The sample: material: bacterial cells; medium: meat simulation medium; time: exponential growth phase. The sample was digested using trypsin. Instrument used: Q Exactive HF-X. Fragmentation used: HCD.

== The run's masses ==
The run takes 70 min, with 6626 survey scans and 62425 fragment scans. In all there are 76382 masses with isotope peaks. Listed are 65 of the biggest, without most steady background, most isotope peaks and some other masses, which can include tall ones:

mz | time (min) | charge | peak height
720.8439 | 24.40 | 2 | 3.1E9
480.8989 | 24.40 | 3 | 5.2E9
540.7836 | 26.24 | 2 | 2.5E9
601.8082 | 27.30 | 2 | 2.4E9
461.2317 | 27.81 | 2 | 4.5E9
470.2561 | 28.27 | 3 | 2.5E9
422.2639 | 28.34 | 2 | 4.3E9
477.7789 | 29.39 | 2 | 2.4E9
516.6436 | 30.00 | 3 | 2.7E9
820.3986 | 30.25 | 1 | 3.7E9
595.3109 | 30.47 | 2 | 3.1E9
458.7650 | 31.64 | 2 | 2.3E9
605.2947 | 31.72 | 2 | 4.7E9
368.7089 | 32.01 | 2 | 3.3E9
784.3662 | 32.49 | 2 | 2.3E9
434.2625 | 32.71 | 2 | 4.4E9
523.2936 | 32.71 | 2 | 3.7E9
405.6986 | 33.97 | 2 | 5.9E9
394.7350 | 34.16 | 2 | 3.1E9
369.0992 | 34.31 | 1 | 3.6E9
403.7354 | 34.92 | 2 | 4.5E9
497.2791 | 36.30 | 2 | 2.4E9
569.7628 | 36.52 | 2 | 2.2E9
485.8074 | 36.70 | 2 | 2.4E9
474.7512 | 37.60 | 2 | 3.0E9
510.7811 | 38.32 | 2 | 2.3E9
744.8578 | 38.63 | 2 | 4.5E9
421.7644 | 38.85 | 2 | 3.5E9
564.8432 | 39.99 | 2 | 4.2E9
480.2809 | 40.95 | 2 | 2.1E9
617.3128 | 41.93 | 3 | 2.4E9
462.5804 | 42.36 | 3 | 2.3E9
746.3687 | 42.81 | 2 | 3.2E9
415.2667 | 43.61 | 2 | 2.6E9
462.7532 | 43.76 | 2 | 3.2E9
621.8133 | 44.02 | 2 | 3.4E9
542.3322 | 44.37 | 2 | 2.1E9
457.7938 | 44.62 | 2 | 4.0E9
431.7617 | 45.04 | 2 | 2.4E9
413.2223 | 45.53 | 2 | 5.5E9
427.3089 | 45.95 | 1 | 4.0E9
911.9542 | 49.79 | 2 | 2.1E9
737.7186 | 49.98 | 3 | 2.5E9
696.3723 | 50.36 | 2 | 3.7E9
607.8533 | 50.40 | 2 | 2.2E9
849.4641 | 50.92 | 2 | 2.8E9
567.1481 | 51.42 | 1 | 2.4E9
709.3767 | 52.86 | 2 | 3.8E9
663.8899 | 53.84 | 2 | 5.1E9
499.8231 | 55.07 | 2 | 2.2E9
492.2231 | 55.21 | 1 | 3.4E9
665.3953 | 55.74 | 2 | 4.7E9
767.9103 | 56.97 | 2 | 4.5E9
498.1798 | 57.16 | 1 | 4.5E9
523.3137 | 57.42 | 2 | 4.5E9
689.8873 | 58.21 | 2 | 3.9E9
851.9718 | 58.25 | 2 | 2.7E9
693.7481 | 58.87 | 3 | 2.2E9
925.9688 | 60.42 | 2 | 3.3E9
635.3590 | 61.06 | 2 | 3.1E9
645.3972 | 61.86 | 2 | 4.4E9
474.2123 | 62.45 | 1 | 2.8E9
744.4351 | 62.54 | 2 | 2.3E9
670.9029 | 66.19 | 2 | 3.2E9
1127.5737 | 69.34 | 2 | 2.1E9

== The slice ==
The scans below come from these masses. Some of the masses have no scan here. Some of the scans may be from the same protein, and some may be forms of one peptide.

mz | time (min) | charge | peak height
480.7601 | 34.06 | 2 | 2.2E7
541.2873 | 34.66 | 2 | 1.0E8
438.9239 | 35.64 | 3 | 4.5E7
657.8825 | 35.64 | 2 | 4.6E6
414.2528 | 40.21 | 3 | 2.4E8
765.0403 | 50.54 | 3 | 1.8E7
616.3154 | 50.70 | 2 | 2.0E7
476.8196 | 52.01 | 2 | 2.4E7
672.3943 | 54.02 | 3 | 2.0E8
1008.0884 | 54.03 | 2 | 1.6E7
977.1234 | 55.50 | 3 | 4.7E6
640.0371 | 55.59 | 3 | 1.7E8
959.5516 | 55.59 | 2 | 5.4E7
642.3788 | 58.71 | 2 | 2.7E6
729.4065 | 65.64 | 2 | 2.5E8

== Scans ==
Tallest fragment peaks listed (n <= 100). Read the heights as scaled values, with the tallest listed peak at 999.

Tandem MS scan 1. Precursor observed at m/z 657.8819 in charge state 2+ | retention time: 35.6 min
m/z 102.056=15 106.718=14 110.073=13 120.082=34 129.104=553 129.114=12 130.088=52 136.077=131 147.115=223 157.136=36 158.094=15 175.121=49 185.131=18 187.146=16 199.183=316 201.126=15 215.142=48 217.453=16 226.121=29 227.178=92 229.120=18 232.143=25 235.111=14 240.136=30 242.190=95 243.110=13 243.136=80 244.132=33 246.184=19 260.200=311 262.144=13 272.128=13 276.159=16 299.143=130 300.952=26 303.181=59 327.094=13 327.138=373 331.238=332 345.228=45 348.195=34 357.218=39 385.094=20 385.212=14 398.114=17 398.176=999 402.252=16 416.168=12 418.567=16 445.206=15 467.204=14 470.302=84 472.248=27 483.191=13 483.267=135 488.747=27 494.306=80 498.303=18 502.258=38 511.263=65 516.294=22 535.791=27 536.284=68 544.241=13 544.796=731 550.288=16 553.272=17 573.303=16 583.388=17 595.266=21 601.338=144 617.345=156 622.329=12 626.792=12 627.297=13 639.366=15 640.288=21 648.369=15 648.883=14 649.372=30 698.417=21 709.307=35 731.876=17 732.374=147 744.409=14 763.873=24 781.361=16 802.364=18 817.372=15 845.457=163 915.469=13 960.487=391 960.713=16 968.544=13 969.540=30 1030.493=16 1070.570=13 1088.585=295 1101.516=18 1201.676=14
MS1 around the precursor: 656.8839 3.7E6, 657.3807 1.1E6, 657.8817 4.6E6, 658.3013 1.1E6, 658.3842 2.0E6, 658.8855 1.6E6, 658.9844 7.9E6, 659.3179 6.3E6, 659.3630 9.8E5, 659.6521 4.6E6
Fragment assignments:
y1	175.121
y2	232.143
y3	303.181
y4	402.252
y5	516.294
y6	617.345
y7	732.374
y8	845.457
y9	960.487
y10	1088.585
y10(2+)	544.796
y11	1201.676
y11(2+)	601.338
b2	227.178
b4	470.302
b5	583.388
b6	698.417
y1-NH3	158.094
y10-H2O	1070.570
y10-H2O(2+)	535.791
y10-NH3(2+)	536.284
a2	199.183
prec-NH3(2+)	649.372
int. IKD	357.218
int. KDLD	472.248
immonium R	129.114
Possible sequences: {"IIKDLDTNVAGR": "99%"}
Protein: Hypoxanthine phosphoribosyltransferase (hpt, A0AAW9K293)

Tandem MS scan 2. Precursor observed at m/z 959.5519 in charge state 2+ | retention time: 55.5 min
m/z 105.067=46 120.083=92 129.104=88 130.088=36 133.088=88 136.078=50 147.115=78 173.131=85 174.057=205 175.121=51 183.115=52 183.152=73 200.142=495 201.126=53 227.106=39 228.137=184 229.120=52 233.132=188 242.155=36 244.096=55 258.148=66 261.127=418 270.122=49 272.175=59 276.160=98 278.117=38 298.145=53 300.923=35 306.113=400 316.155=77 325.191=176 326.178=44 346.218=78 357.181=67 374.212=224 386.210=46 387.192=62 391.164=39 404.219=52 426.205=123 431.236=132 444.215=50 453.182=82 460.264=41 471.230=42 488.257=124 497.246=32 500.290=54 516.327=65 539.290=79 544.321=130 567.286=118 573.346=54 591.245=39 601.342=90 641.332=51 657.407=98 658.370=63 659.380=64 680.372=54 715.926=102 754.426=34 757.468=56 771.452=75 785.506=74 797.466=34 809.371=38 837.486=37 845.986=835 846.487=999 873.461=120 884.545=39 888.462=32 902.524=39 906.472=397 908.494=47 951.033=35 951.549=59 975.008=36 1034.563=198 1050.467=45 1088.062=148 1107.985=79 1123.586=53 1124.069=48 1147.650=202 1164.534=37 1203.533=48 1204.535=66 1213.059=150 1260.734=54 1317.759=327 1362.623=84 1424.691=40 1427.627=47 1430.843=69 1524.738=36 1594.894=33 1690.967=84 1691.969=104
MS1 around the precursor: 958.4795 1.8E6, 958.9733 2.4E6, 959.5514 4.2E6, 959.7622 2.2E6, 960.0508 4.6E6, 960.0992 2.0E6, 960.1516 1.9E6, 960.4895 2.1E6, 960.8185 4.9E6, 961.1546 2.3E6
Fragment assignments:
y1	147.115
y2	276.160
y3	404.219
y4	567.286
y5	680.372
y7	906.472
y8	1034.563
y9	1147.650
y10	1260.734
y11	1317.759
y11(2+)	659.380
y12	1430.843
y12(2+)	715.926
y13(2+)	797.466
y14	1690.967
y14(2+)	845.986
y15(2+)	902.524
b2	228.137
b3	325.191
b4	488.257
b5	601.342
b6	658.370
b7	771.452
b8	884.545
y1-H2O	129.104
y1-NH3	130.088
y2-H2O	258.148
y3-H2O	386.210
y3-NH3	387.192
y7-H2O	888.462
b4-NH3	471.230
b6-NH3	641.332
b7-NH3	754.426
a2	200.142
a4	460.264
a5	573.346
prec-NH3(2+)	951.033
int. PE	227.106
int. PY-CO	233.132
int. PY	261.127
int. LPY	374.212
int. PYIG	431.236
int. PYIGI	544.321
int. PYIGIL	657.407
immonium Y	136.078
y14(2+) isotope	846.487
y14 isotope	1691.969
Possible sequences: {"NLPYIGILKPEIYQEK": "99%"}
Protein: Hypoxanthine phosphoribosyltransferase (hpt, A0AAW9K293)

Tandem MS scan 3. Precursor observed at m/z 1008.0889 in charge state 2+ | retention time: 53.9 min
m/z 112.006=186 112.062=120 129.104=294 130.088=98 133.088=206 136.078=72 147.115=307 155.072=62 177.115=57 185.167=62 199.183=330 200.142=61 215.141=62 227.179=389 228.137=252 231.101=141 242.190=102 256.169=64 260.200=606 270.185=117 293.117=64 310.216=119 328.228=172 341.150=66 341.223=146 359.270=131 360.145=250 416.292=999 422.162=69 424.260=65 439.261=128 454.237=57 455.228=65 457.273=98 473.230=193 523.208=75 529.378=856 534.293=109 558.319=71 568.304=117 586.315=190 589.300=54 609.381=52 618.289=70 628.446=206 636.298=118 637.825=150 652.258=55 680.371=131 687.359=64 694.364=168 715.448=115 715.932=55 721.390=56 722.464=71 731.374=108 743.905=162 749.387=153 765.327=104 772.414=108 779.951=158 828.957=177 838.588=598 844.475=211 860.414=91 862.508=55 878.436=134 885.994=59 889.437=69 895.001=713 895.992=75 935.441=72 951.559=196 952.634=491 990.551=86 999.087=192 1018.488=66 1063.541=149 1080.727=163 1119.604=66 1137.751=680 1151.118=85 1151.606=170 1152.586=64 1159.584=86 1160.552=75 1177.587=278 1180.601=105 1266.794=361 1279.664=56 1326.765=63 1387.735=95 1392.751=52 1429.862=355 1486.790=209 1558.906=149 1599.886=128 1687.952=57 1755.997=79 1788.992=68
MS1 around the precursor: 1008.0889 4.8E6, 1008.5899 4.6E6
Fragment assignments:
y1	147.115
y2	260.200
y3	359.270
y4	416.292
y5	529.378
y6	628.446
y8	838.588
y9	952.634
y10	1080.727
y11	1137.751
y12	1266.794
y13	1429.862
y14	1558.906
y14(2+)	779.951
y15	1687.952
y15(2+)	844.475
y16	1788.992
y16(2+)	895.001
b2	227.179
b3	328.228
b4	457.273
b5	586.315
b6	749.387
b8	935.441
b9	1063.541
b10	1177.587
b10(2+)	589.300
b11(2+)	637.825
b12	1387.735
b12(2+)	694.364
b13	1486.790
b13(2+)	743.905
b14	1599.886
b15(2+)	828.957
y1-H2O	129.104
y1-NH3	130.088
y2-H2O	242.190
y16-H2O(2+)	885.994
b3-H2O	310.216
b4-H2O	439.261
b5-H2O	568.304
b6-H2O	731.374
b7-H2O	860.414
b10-H2O	1159.584
b10-NH3	1160.552
a2	199.183
a5	558.319
a6	721.390
prec-H2O(2+)	999.087
int. LT	215.141
int. TE	231.101
int. VIG	270.185
int. EY	293.117
int. TEE	360.145
int. EEY	422.162
int. NPLV	424.260
int. LTEE	473.230
int. TEEY	523.208
immonium Y	136.078
Possible sequences: {"ILTEEYEGKNPLVIGVLK": "99%"}
Protein: Hypoxanthine phosphoribosyltransferase (hpt, A0AAW9K293)

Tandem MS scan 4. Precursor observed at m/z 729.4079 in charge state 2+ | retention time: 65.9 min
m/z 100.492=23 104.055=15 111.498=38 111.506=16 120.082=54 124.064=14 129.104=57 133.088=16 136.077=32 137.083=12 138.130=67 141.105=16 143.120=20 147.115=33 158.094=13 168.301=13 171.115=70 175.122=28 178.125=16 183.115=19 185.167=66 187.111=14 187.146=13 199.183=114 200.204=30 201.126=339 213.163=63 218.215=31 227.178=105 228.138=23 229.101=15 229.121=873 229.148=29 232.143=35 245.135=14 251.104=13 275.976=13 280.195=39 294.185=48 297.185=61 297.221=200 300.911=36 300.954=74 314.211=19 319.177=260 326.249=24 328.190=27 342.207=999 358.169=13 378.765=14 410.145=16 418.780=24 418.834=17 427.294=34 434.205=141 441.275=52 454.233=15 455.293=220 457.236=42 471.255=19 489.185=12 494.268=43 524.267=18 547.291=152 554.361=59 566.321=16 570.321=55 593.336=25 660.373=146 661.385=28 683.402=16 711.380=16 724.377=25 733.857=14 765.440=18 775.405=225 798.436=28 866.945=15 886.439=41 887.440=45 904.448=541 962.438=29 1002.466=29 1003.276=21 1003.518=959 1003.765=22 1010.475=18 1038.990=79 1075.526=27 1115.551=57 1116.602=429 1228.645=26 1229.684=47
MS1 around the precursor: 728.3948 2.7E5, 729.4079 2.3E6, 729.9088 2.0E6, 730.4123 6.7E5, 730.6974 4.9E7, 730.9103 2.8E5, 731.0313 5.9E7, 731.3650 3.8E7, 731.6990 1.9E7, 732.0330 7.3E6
Fragment assignments:
y1	175.122
y2	232.143
y3	319.177
y4	434.205
y5	547.291
y6	660.373
y7	775.405
y8	904.448
y9	1003.518
y10	1116.602
y11	1229.684
b2	229.121
b3	342.207
b4	455.293
b5	554.361
b6	683.402
b7	798.436
y1-NH3	158.094
y8-H2O	886.439
a2	201.126
a3	314.211
a4	427.294
int. IV-CO	185.167
int. LL-CO	199.183
int. IV	213.163
int. LL	227.178
int. LIV	326.249
int. IVED	457.236
y8-H2O isotope	887.440
Possible sequences: {"DLLIVEDIIDSGR": "65%", "DIIIVEDIIDSGR": "25%", "DILIVEDIIDSGR": "10%"}
I/L variants: identical fragment masses.
Protein: Hypoxanthine phosphoribosyltransferase (hpt, A0AAW9K293)

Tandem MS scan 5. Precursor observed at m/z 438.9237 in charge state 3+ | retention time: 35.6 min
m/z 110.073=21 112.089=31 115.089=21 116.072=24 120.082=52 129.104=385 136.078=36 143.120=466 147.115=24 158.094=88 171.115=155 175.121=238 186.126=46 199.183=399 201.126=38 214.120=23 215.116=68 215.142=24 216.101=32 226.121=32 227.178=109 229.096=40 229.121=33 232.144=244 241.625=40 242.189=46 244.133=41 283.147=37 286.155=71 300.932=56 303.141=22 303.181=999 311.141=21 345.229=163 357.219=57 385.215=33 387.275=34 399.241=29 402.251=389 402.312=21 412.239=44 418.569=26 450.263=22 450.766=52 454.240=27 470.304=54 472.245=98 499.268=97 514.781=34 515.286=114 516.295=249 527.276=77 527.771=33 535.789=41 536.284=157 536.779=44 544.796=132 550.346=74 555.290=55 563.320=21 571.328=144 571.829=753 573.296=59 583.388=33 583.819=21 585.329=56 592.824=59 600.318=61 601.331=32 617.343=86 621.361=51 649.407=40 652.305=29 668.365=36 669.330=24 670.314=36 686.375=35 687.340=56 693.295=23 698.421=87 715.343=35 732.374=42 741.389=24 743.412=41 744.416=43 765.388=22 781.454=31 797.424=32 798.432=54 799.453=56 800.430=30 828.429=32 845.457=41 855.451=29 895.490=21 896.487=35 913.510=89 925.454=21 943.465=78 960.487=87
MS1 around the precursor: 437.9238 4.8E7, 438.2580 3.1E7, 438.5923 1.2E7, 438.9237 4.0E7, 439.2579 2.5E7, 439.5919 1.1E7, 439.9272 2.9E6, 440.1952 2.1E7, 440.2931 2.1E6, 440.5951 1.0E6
Same neutral mass as scan 1, at another charge and at about the same time. The peaks in common include scan 1's y3, y4, y5, y6, y7, y8, y9 and y10(2+).
Fragment assignments:
y1	175.121
y2	232.144
y3	303.181
y4	402.251
y5	516.295
y6	617.343
y7	732.374
y8	845.457
y9	960.487
y10(2+)	544.796
b2	227.178
b4	470.304
b5	583.388
b6	698.421
b8	913.510
y1-NH3	158.094
y2-NH3	215.116
y3-NH3	286.155
y5-NH3	499.268
y6-NH3	600.318
y7-NH3	715.343
y8-NH3	828.429
y9-NH3	943.465
y10-H2O(2+)	535.789
y10-NH3(2+)	536.284
y11-NH3(2+)	592.824
b7-H2O	781.454
b8-NH3	896.487
a2	199.183
int. VA-CO	143.120
int. VA	171.115
int. NV-CO	186.126
int. DL-CO	201.126
int. NV	214.120
int. TN	216.101
int. DL	229.121
int. IK	242.189
int. KD	244.133
int. IKD	357.219
int. KDLD	472.245
immonium R-NH3	112.089
Possible sequences: {"IIKDLDTNVAGR": "99%"}
Protein: Hypoxanthine phosphoribosyltransferase (hpt, A0AAW9K293)

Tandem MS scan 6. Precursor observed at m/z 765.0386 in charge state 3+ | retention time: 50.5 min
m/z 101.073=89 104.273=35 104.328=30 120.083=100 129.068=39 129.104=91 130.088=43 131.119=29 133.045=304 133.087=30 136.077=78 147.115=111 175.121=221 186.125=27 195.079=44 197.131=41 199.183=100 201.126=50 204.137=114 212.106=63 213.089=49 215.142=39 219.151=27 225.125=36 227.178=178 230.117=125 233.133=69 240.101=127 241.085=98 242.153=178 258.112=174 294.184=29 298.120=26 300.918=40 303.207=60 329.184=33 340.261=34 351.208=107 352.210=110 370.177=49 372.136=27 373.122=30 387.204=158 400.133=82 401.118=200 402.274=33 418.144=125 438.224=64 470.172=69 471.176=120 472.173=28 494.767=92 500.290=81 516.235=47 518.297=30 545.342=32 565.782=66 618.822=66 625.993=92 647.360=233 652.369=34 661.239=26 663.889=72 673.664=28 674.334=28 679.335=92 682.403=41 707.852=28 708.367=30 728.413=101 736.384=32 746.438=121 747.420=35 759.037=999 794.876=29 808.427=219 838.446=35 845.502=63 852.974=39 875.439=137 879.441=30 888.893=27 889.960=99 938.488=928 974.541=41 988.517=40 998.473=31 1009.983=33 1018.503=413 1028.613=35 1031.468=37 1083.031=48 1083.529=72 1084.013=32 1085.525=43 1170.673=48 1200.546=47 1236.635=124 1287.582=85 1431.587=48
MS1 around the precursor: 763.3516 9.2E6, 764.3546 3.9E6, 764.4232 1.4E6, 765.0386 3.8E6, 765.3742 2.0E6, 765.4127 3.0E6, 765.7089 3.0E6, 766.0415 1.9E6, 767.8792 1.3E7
Fragment assignments:
y1	175.121
y3	387.204
y4	500.290
y5	647.360
y7	845.502
y8	974.541
y10	1170.673
y11(2+)	663.889
y12(2+)	728.413
y13(2+)	808.427
y14(2+)	889.960
y15(2+)	938.488
y15(3+)	625.993
y16(2+)	1018.503
y16(3+)	679.335
y17(2+)	1083.031
b2	258.112
b3	418.144
y3-NH3	370.177
y16-NH3(2+)	1009.983
b2-H2O	240.101
b2-NH3	241.085
b3-H2O	400.133
b3-NH3	401.118
b5-NH3	661.239
b11-NH3	1431.587
a1	101.073
a2	230.117
prec-H2O(3+)	759.037
int. PV	197.131
int. PD	213.089
immonium F	120.083
immonium C(cam)	133.045
immonium Y	136.077
y17(2+) isotope	1083.529
Possible sequences: {"QEC(cam)PYC(cam)ERPVEVVFIPDR": "99%"}
Protein: Uncharacterized protein (RAK27_09590, A0AAW9JZK4)
Further peaks fit a co-eluting peptide: GALSDSC(cam)WSYVVGK [z=2] - b2 129.068, y1 147.115, y2 204.137, b3 242.153, y3 303.207, b4 329.184, y4 402.274, y9 1085.525, y10 1200.546, y11 1287.582

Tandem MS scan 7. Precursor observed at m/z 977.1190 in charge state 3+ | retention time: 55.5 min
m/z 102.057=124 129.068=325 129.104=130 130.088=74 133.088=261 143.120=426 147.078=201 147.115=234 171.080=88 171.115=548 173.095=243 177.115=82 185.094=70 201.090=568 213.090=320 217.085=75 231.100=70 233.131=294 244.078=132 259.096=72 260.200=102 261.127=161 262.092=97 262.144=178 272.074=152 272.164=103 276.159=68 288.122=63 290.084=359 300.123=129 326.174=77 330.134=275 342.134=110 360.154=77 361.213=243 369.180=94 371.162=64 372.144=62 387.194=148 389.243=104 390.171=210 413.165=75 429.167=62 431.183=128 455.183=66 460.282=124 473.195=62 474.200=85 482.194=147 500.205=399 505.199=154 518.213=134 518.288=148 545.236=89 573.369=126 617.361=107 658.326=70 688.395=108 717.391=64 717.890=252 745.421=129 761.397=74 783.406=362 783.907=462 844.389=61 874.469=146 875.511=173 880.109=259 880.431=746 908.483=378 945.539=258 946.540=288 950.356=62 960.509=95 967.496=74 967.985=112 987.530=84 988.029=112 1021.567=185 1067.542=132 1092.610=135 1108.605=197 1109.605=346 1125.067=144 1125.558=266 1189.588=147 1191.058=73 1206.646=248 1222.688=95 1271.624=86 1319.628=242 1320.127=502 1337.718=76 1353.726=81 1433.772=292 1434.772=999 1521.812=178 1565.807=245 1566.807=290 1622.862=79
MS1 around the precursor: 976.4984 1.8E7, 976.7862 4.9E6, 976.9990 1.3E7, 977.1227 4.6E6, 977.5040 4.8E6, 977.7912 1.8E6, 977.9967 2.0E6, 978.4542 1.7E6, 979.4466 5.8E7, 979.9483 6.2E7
Fragment assignments:
y1	147.115
y2	260.200
y5	573.369
y9	960.509
y18(2+)	987.530
y19(2+)	1067.542
y20(2+)	1125.067
y21(2+)	1189.588
y23(2+)	1319.628
b2	290.084
y1-H2O	129.104
y1-NH3	130.088
b2-H2O	272.074
a1	102.057
a2	262.092
y18(2+) isotope	988.029
y23(2+) isotope	1320.127
Possible sequences: {"EC(cam)PYEDC(cam)GLDILQMDKGSNEAEILK selected as M+2": "85%"}
Protein: Uncharacterized protein (RAK27_09590, A0AAW9JZK4)

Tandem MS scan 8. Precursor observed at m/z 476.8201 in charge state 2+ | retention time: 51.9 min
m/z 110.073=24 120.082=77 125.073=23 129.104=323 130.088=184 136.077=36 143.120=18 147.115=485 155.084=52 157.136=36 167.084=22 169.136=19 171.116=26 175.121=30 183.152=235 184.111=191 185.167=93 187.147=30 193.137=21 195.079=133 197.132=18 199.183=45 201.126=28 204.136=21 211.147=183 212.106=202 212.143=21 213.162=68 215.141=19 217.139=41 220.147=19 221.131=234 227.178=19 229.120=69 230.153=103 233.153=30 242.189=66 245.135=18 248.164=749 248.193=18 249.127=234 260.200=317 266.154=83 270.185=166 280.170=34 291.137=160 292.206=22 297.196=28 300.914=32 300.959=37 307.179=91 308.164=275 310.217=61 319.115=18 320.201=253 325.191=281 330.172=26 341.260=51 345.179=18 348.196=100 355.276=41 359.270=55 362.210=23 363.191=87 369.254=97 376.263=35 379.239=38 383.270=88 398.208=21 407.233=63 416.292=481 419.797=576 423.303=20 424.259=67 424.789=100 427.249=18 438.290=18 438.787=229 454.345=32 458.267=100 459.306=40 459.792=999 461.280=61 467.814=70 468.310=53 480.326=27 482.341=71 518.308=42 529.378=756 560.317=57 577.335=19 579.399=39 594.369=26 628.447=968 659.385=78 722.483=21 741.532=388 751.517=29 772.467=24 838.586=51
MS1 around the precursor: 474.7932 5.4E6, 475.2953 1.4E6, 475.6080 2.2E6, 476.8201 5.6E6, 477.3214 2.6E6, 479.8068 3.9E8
Relative to scan 3, this peptide measures about 1062.54 Da lighter. The peaks in common include scan 3's y1, y2, y3, y4, y5, y6 and y8. Moved by the same mass: that scan's b12 to 325.191 (b3 here), b13 to 424.259 (b4 here).
Fragment assignments:
y1	147.115
y2	260.200
y3	359.270
y4	416.292
y5	529.378
y6	628.447
y7	741.532
y8	838.586
y8(2+)	419.797
b2	212.106
b3	325.191
b4	424.259
b6	594.369
y1-H2O	129.104
y1-NH3	130.088
y2-H2O	242.189
y3-H2O	341.260
b2-NH3	195.079
b3-H2O	307.179
b3-NH3	308.164
b4-NH3	407.233
a2	184.111
a3	297.196
prec-H2O(2+)	467.814
prec-NH3(2+)	468.310
int. IG-CO	143.120
int. IG	171.116
int. PL-CO	183.152
int. LV-CO	185.167
int. PL	211.147
int. LV	213.162
int. VIG	270.185
int. PLV	310.217
int. VIGV	369.254
int. LVIG	383.270
int. PLVI	423.303
int. PLVIG	480.326
Possible sequences: {"NPLVIGVLK": "99%"}
Protein: Hypoxanthine phosphoribosyltransferase (hpt, A0AAW9K293)

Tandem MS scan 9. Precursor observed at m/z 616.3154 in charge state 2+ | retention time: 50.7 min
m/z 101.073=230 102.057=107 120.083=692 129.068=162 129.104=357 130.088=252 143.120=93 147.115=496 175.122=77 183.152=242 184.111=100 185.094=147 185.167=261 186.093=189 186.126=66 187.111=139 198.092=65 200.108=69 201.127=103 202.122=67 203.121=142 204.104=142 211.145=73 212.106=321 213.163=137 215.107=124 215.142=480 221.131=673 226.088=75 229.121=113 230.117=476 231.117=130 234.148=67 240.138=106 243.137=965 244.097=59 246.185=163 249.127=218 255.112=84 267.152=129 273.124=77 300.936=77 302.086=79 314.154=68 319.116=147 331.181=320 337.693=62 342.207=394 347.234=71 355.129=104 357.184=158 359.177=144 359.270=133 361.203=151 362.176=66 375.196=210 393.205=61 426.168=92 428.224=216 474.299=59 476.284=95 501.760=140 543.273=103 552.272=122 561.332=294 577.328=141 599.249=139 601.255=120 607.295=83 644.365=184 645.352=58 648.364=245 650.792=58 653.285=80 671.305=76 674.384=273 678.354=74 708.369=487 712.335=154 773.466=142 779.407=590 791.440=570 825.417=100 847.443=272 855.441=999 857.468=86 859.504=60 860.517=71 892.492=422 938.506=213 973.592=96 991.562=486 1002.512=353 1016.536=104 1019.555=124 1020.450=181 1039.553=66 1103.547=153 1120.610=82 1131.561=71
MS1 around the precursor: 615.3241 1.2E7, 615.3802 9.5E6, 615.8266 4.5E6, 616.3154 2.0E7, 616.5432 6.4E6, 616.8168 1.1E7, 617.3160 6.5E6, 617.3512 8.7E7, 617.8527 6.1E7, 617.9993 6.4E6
Fragment assignments:
y1	147.115
y2	246.185
y3	359.270
y4	474.299
y5	561.332
y6	708.369
y7	855.441
y7(2+)	428.224
y8	1002.512
y8(2+)	501.760
b2	129.068
b3	230.117
y1-H2O	129.104
y1-NH3	130.088
y7-CH4SO	791.440
y8-CH4SO	938.506
y9-CH4SO	1039.553
y9-H2O(2+)	543.273
b3-H2O	212.106
b4-H2O	359.177
b6-CH4SO	607.295
b6-H2O	653.285
a2	101.073
a3	202.122
immonium F	120.083
b3 isotope	231.117
Possible sequences: {"GATFFM(ox)SDLVK": "99%"}
Protein: Hypoxanthine phosphoribosyltransferase (hpt, A0AAW9K293)

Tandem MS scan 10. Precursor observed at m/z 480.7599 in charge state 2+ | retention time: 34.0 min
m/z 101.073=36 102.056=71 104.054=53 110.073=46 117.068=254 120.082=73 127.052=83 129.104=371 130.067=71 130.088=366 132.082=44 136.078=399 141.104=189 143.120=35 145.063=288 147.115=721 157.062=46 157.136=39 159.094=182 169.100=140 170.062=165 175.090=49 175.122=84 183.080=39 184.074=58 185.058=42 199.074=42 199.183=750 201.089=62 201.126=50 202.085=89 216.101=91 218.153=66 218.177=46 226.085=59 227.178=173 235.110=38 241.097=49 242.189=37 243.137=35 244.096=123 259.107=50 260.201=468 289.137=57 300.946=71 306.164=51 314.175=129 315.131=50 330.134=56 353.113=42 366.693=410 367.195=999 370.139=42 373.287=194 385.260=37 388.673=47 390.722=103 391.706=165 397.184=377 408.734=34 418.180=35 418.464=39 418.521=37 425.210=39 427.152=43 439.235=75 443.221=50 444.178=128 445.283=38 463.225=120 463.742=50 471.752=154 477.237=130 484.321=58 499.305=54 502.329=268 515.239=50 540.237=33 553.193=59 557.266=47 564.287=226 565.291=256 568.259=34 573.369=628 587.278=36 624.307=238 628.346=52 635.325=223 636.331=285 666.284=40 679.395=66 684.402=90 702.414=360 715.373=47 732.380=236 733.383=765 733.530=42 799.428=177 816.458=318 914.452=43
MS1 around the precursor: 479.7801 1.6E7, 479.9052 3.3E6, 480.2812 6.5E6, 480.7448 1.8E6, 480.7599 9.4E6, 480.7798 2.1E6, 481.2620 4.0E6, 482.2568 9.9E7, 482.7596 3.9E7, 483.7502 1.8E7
Fragment assignments:
y1	147.115
y2	260.201
y3	373.287
y4	502.329
y5	573.369
y6	702.414
y7	816.458
y7(2+)	408.734
b2	145.063
b3	259.107
y1-H2O	129.104
y1-NH3	130.088
y2-H2O	242.189
y4-H2O	484.321
y6-H2O	684.402
y7-NH3	799.428
b2-H2O	127.052
b3-H2O	241.097
b4-H2O	370.139
a2	117.068
prec-H2O(2+)	471.752
int. AEI	314.175
int. EAE	330.134
int. EAEI	443.221
int. NEAE	444.178
immonium E	102.056
Possible sequences: {"GSNEAEILK": "99%"}
Protein: Uncharacterized protein (RAK27_09590, A0AAW9JZK4)

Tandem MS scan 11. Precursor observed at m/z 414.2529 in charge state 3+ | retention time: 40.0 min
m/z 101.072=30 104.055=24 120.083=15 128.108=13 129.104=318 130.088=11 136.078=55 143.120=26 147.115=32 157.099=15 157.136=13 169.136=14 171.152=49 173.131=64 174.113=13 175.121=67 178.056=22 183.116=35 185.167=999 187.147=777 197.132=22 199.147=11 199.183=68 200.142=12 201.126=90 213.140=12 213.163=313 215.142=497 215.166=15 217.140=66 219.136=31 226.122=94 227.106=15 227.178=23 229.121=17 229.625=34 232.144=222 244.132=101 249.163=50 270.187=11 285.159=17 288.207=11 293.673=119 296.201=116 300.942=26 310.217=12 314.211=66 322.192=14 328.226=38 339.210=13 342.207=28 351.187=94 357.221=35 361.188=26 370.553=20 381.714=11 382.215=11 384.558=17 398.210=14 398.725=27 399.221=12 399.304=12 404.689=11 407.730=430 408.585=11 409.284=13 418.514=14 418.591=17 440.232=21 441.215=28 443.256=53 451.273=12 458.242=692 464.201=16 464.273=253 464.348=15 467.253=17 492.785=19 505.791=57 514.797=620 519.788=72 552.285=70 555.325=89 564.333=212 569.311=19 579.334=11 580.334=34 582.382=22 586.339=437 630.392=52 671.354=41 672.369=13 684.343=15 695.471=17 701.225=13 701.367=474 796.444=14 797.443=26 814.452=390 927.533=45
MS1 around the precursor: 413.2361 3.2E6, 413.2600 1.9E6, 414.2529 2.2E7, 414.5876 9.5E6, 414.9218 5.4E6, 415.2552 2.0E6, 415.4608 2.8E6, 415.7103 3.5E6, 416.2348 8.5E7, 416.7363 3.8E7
Fragment assignments:
y1	175.121
y2	232.144
y3	361.188
y4	458.242
y4(2+)	229.625
y5	586.339
y5(2+)	293.673
y6	701.367
y6(2+)	351.187
y7	814.452
y7(2+)	407.730
y8	927.533
y8(2+)	464.273
y9(2+)	514.797
y10(2+)	564.333
b2	213.163
b3	314.211
y4-H2O	440.232
y4-NH3	441.215
y5-NH3	569.311
y5-NH3(2+)	285.159
y6-NH3	684.343
y7-H2O	796.444
y7-H2O(2+)	398.725
y9-H2O(2+)	505.791
y10-H2O(2+)	555.325
b3-H2O	296.201
b4-H2O	409.284
a2	185.167
int. VT-CO	173.131
int. VT-H2O	183.116
int. TL-CO	187.147
int. TL-H2O	197.132
int. LL-CO	199.183
int. VT	201.126
int. TL	215.142
int. PE	227.106
int. LL	227.178
int. LD	229.121
int. DK	244.132
int. TLL-H2O	310.217
int. TLL	328.226
int. LLD	342.207
int. LDK	357.221
int. TLLD	443.256
Possible sequences: {"IVTLLDKPEGR": "70%", "LVTLLDKPEGR": "30%"}
I/L variants: identical fragment masses.
Protein: Hypoxanthine phosphoribosyltransferase (hpt, A0AAW9K293)

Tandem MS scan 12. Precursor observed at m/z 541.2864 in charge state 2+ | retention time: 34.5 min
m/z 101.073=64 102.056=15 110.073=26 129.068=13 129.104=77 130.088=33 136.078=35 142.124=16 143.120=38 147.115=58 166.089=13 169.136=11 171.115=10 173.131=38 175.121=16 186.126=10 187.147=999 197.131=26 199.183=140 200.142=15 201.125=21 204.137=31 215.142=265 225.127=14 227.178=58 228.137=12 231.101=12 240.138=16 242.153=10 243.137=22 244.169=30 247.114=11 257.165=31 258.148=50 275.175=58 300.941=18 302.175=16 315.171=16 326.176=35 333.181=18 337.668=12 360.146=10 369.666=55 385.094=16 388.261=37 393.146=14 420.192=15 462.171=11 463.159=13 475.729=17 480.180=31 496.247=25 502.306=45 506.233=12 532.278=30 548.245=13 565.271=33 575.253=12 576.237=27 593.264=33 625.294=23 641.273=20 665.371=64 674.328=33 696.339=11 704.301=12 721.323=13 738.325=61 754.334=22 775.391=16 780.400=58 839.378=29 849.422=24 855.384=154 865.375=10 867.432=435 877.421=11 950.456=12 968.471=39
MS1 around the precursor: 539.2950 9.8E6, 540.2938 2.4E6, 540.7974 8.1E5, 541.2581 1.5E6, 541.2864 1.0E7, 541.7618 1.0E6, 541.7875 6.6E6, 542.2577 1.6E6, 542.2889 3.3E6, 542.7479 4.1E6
Against scan 3, the neutral mass is about 933.61 Da lighter. Recurring here: that scan's b2 and y1. Moved by the same mass: that scan's y12 to 333.181 (y3 here), y13 to 496.247 (y4 here), y14 to 625.294 (y5 here), y15 to 754.334 (y6 here), y16 to 855.384 (y7 here).
Fragment assignments:
y1	147.115
y2	204.137
y3	333.181
y4	496.247
y5	625.294
y6	754.334
y7	855.384
y8	968.471
b2	227.178
y1-H2O	129.104
y1-NH3	130.088
y2-H2O	186.126
y3-H2O	315.171
y8-H2O	950.456
y8-H2O(2+)	475.729
a2	199.183
prec-H2O(2+)	532.278
immonium E	102.056
immonium Y	136.078
Possible sequences: {"ILTEEYEGK": "90%"}
Protein: Hypoxanthine phosphoribosyltransferase (hpt, A0AAW9K293)

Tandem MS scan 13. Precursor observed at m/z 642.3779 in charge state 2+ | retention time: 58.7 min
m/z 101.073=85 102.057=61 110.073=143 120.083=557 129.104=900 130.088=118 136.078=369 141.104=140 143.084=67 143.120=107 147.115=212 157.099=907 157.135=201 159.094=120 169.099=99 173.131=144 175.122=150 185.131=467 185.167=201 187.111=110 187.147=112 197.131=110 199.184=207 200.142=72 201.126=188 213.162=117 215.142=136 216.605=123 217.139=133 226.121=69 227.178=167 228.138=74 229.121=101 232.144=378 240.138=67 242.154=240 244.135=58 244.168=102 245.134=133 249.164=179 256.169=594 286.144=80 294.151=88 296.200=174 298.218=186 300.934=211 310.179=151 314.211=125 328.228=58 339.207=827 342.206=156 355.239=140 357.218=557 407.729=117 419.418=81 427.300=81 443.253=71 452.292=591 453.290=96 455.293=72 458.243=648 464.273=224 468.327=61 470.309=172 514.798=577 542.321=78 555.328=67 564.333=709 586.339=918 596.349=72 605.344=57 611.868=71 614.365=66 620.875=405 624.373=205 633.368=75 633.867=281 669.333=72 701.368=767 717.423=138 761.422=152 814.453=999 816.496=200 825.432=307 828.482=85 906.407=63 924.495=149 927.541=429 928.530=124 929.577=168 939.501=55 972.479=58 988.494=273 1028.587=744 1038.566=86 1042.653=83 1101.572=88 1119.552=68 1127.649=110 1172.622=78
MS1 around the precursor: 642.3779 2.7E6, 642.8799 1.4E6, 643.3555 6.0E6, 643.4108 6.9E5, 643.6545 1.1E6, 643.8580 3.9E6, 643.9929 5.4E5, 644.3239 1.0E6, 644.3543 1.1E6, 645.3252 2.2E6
Fragment assignments:
y1	175.122
y2	232.144
y4	458.243
y5	586.339
y6	701.368
y7	814.453
y7(2+)	407.729
y8	927.541
y8(2+)	464.273
y9	1028.587
y9(2+)	514.798
y10	1127.649
y10(2+)	564.333
b1	157.099
b2	256.169
b3	357.218
b4	470.309
y10-H2O(2+)	555.328
b3-H2O	339.207
b4-H2O	452.292
a1	129.104
prec-H2O(2+)	633.368
prec-NH3(2+)	633.867
int. VT-CO	173.131
int. TL-CO	187.147
int. TL-H2O	197.131
int. LL-CO	199.184
int. VT	201.126
int. TL	215.142
int. LL	227.178
int. LD	229.121
int. DK	244.135
int. VTL-H2O	296.200
int. VTL	314.211
int. TLL	328.228
int. LLD	342.206
int. VTLL	427.300
int. TLLD	443.253
immonium E	102.057
Possible sequences: {"(carb)-IVTLLDKPEGR": "45%", "(carb)-LVTLLDKPEGR": "45%"}
I/L variants: identical fragment masses.
Protein: Hypoxanthine phosphoribosyltransferase (hpt, A0AAW9K293)

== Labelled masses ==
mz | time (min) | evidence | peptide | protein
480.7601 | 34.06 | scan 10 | GSNEAEILK | Uncharacterized protein (A0AAW9JZK4)
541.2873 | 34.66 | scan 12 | ILTEEYEGK | hpt
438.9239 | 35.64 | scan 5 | IIKDLDTNVAGR | hpt
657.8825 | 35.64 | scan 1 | IIKDLDTNVAGR | hpt
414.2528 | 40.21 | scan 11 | IVTLLDKPEGR (I or L uncertain) | hpt
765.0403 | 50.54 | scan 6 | QEC(cam)PYC(cam)ERPVEVVFIPDR | Uncharacterized protein (A0AAW9JZK4)
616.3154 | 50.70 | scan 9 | GATFFM(ox)SDLVK | hpt
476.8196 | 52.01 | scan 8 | NPLVIGVLK | hpt
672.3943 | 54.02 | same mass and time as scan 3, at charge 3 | ILTEEYEGKNPLVIGVLK | hpt
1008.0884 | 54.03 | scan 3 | ILTEEYEGKNPLVIGVLK | hpt
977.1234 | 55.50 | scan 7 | EC(cam)PYEDC(cam)GLDILQMDKGSNEAEILK selected as M+2 | Uncharacterized protein (A0AAW9JZK4)
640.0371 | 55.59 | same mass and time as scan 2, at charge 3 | NLPYIGILKPEIYQEK | hpt
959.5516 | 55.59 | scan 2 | NLPYIGILKPEIYQEK | hpt
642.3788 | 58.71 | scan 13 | (carb)-IVTLLDKPEGR (I or L uncertain) | hpt
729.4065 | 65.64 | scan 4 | DLLIVEDIIDSGR (I or L uncertain) | hpt

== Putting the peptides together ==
- Scans 1, 2, 3, 4, 5, 8, 9, 11, 12 and 13: 8 peptides of Hypoxanthine phosphoribosyltransferase (hpt, A0AAW9K293). These scans cover residues 26-54, 82-106, 125-135 and 166-181 of its 181 residues.
- Scans 6, 7 and 10: 3 peptides of Uncharacterized protein (RAK27_09590, A0AAW9JZK4). These scans cover residues 10-27 and 36-60 of its 62 residues.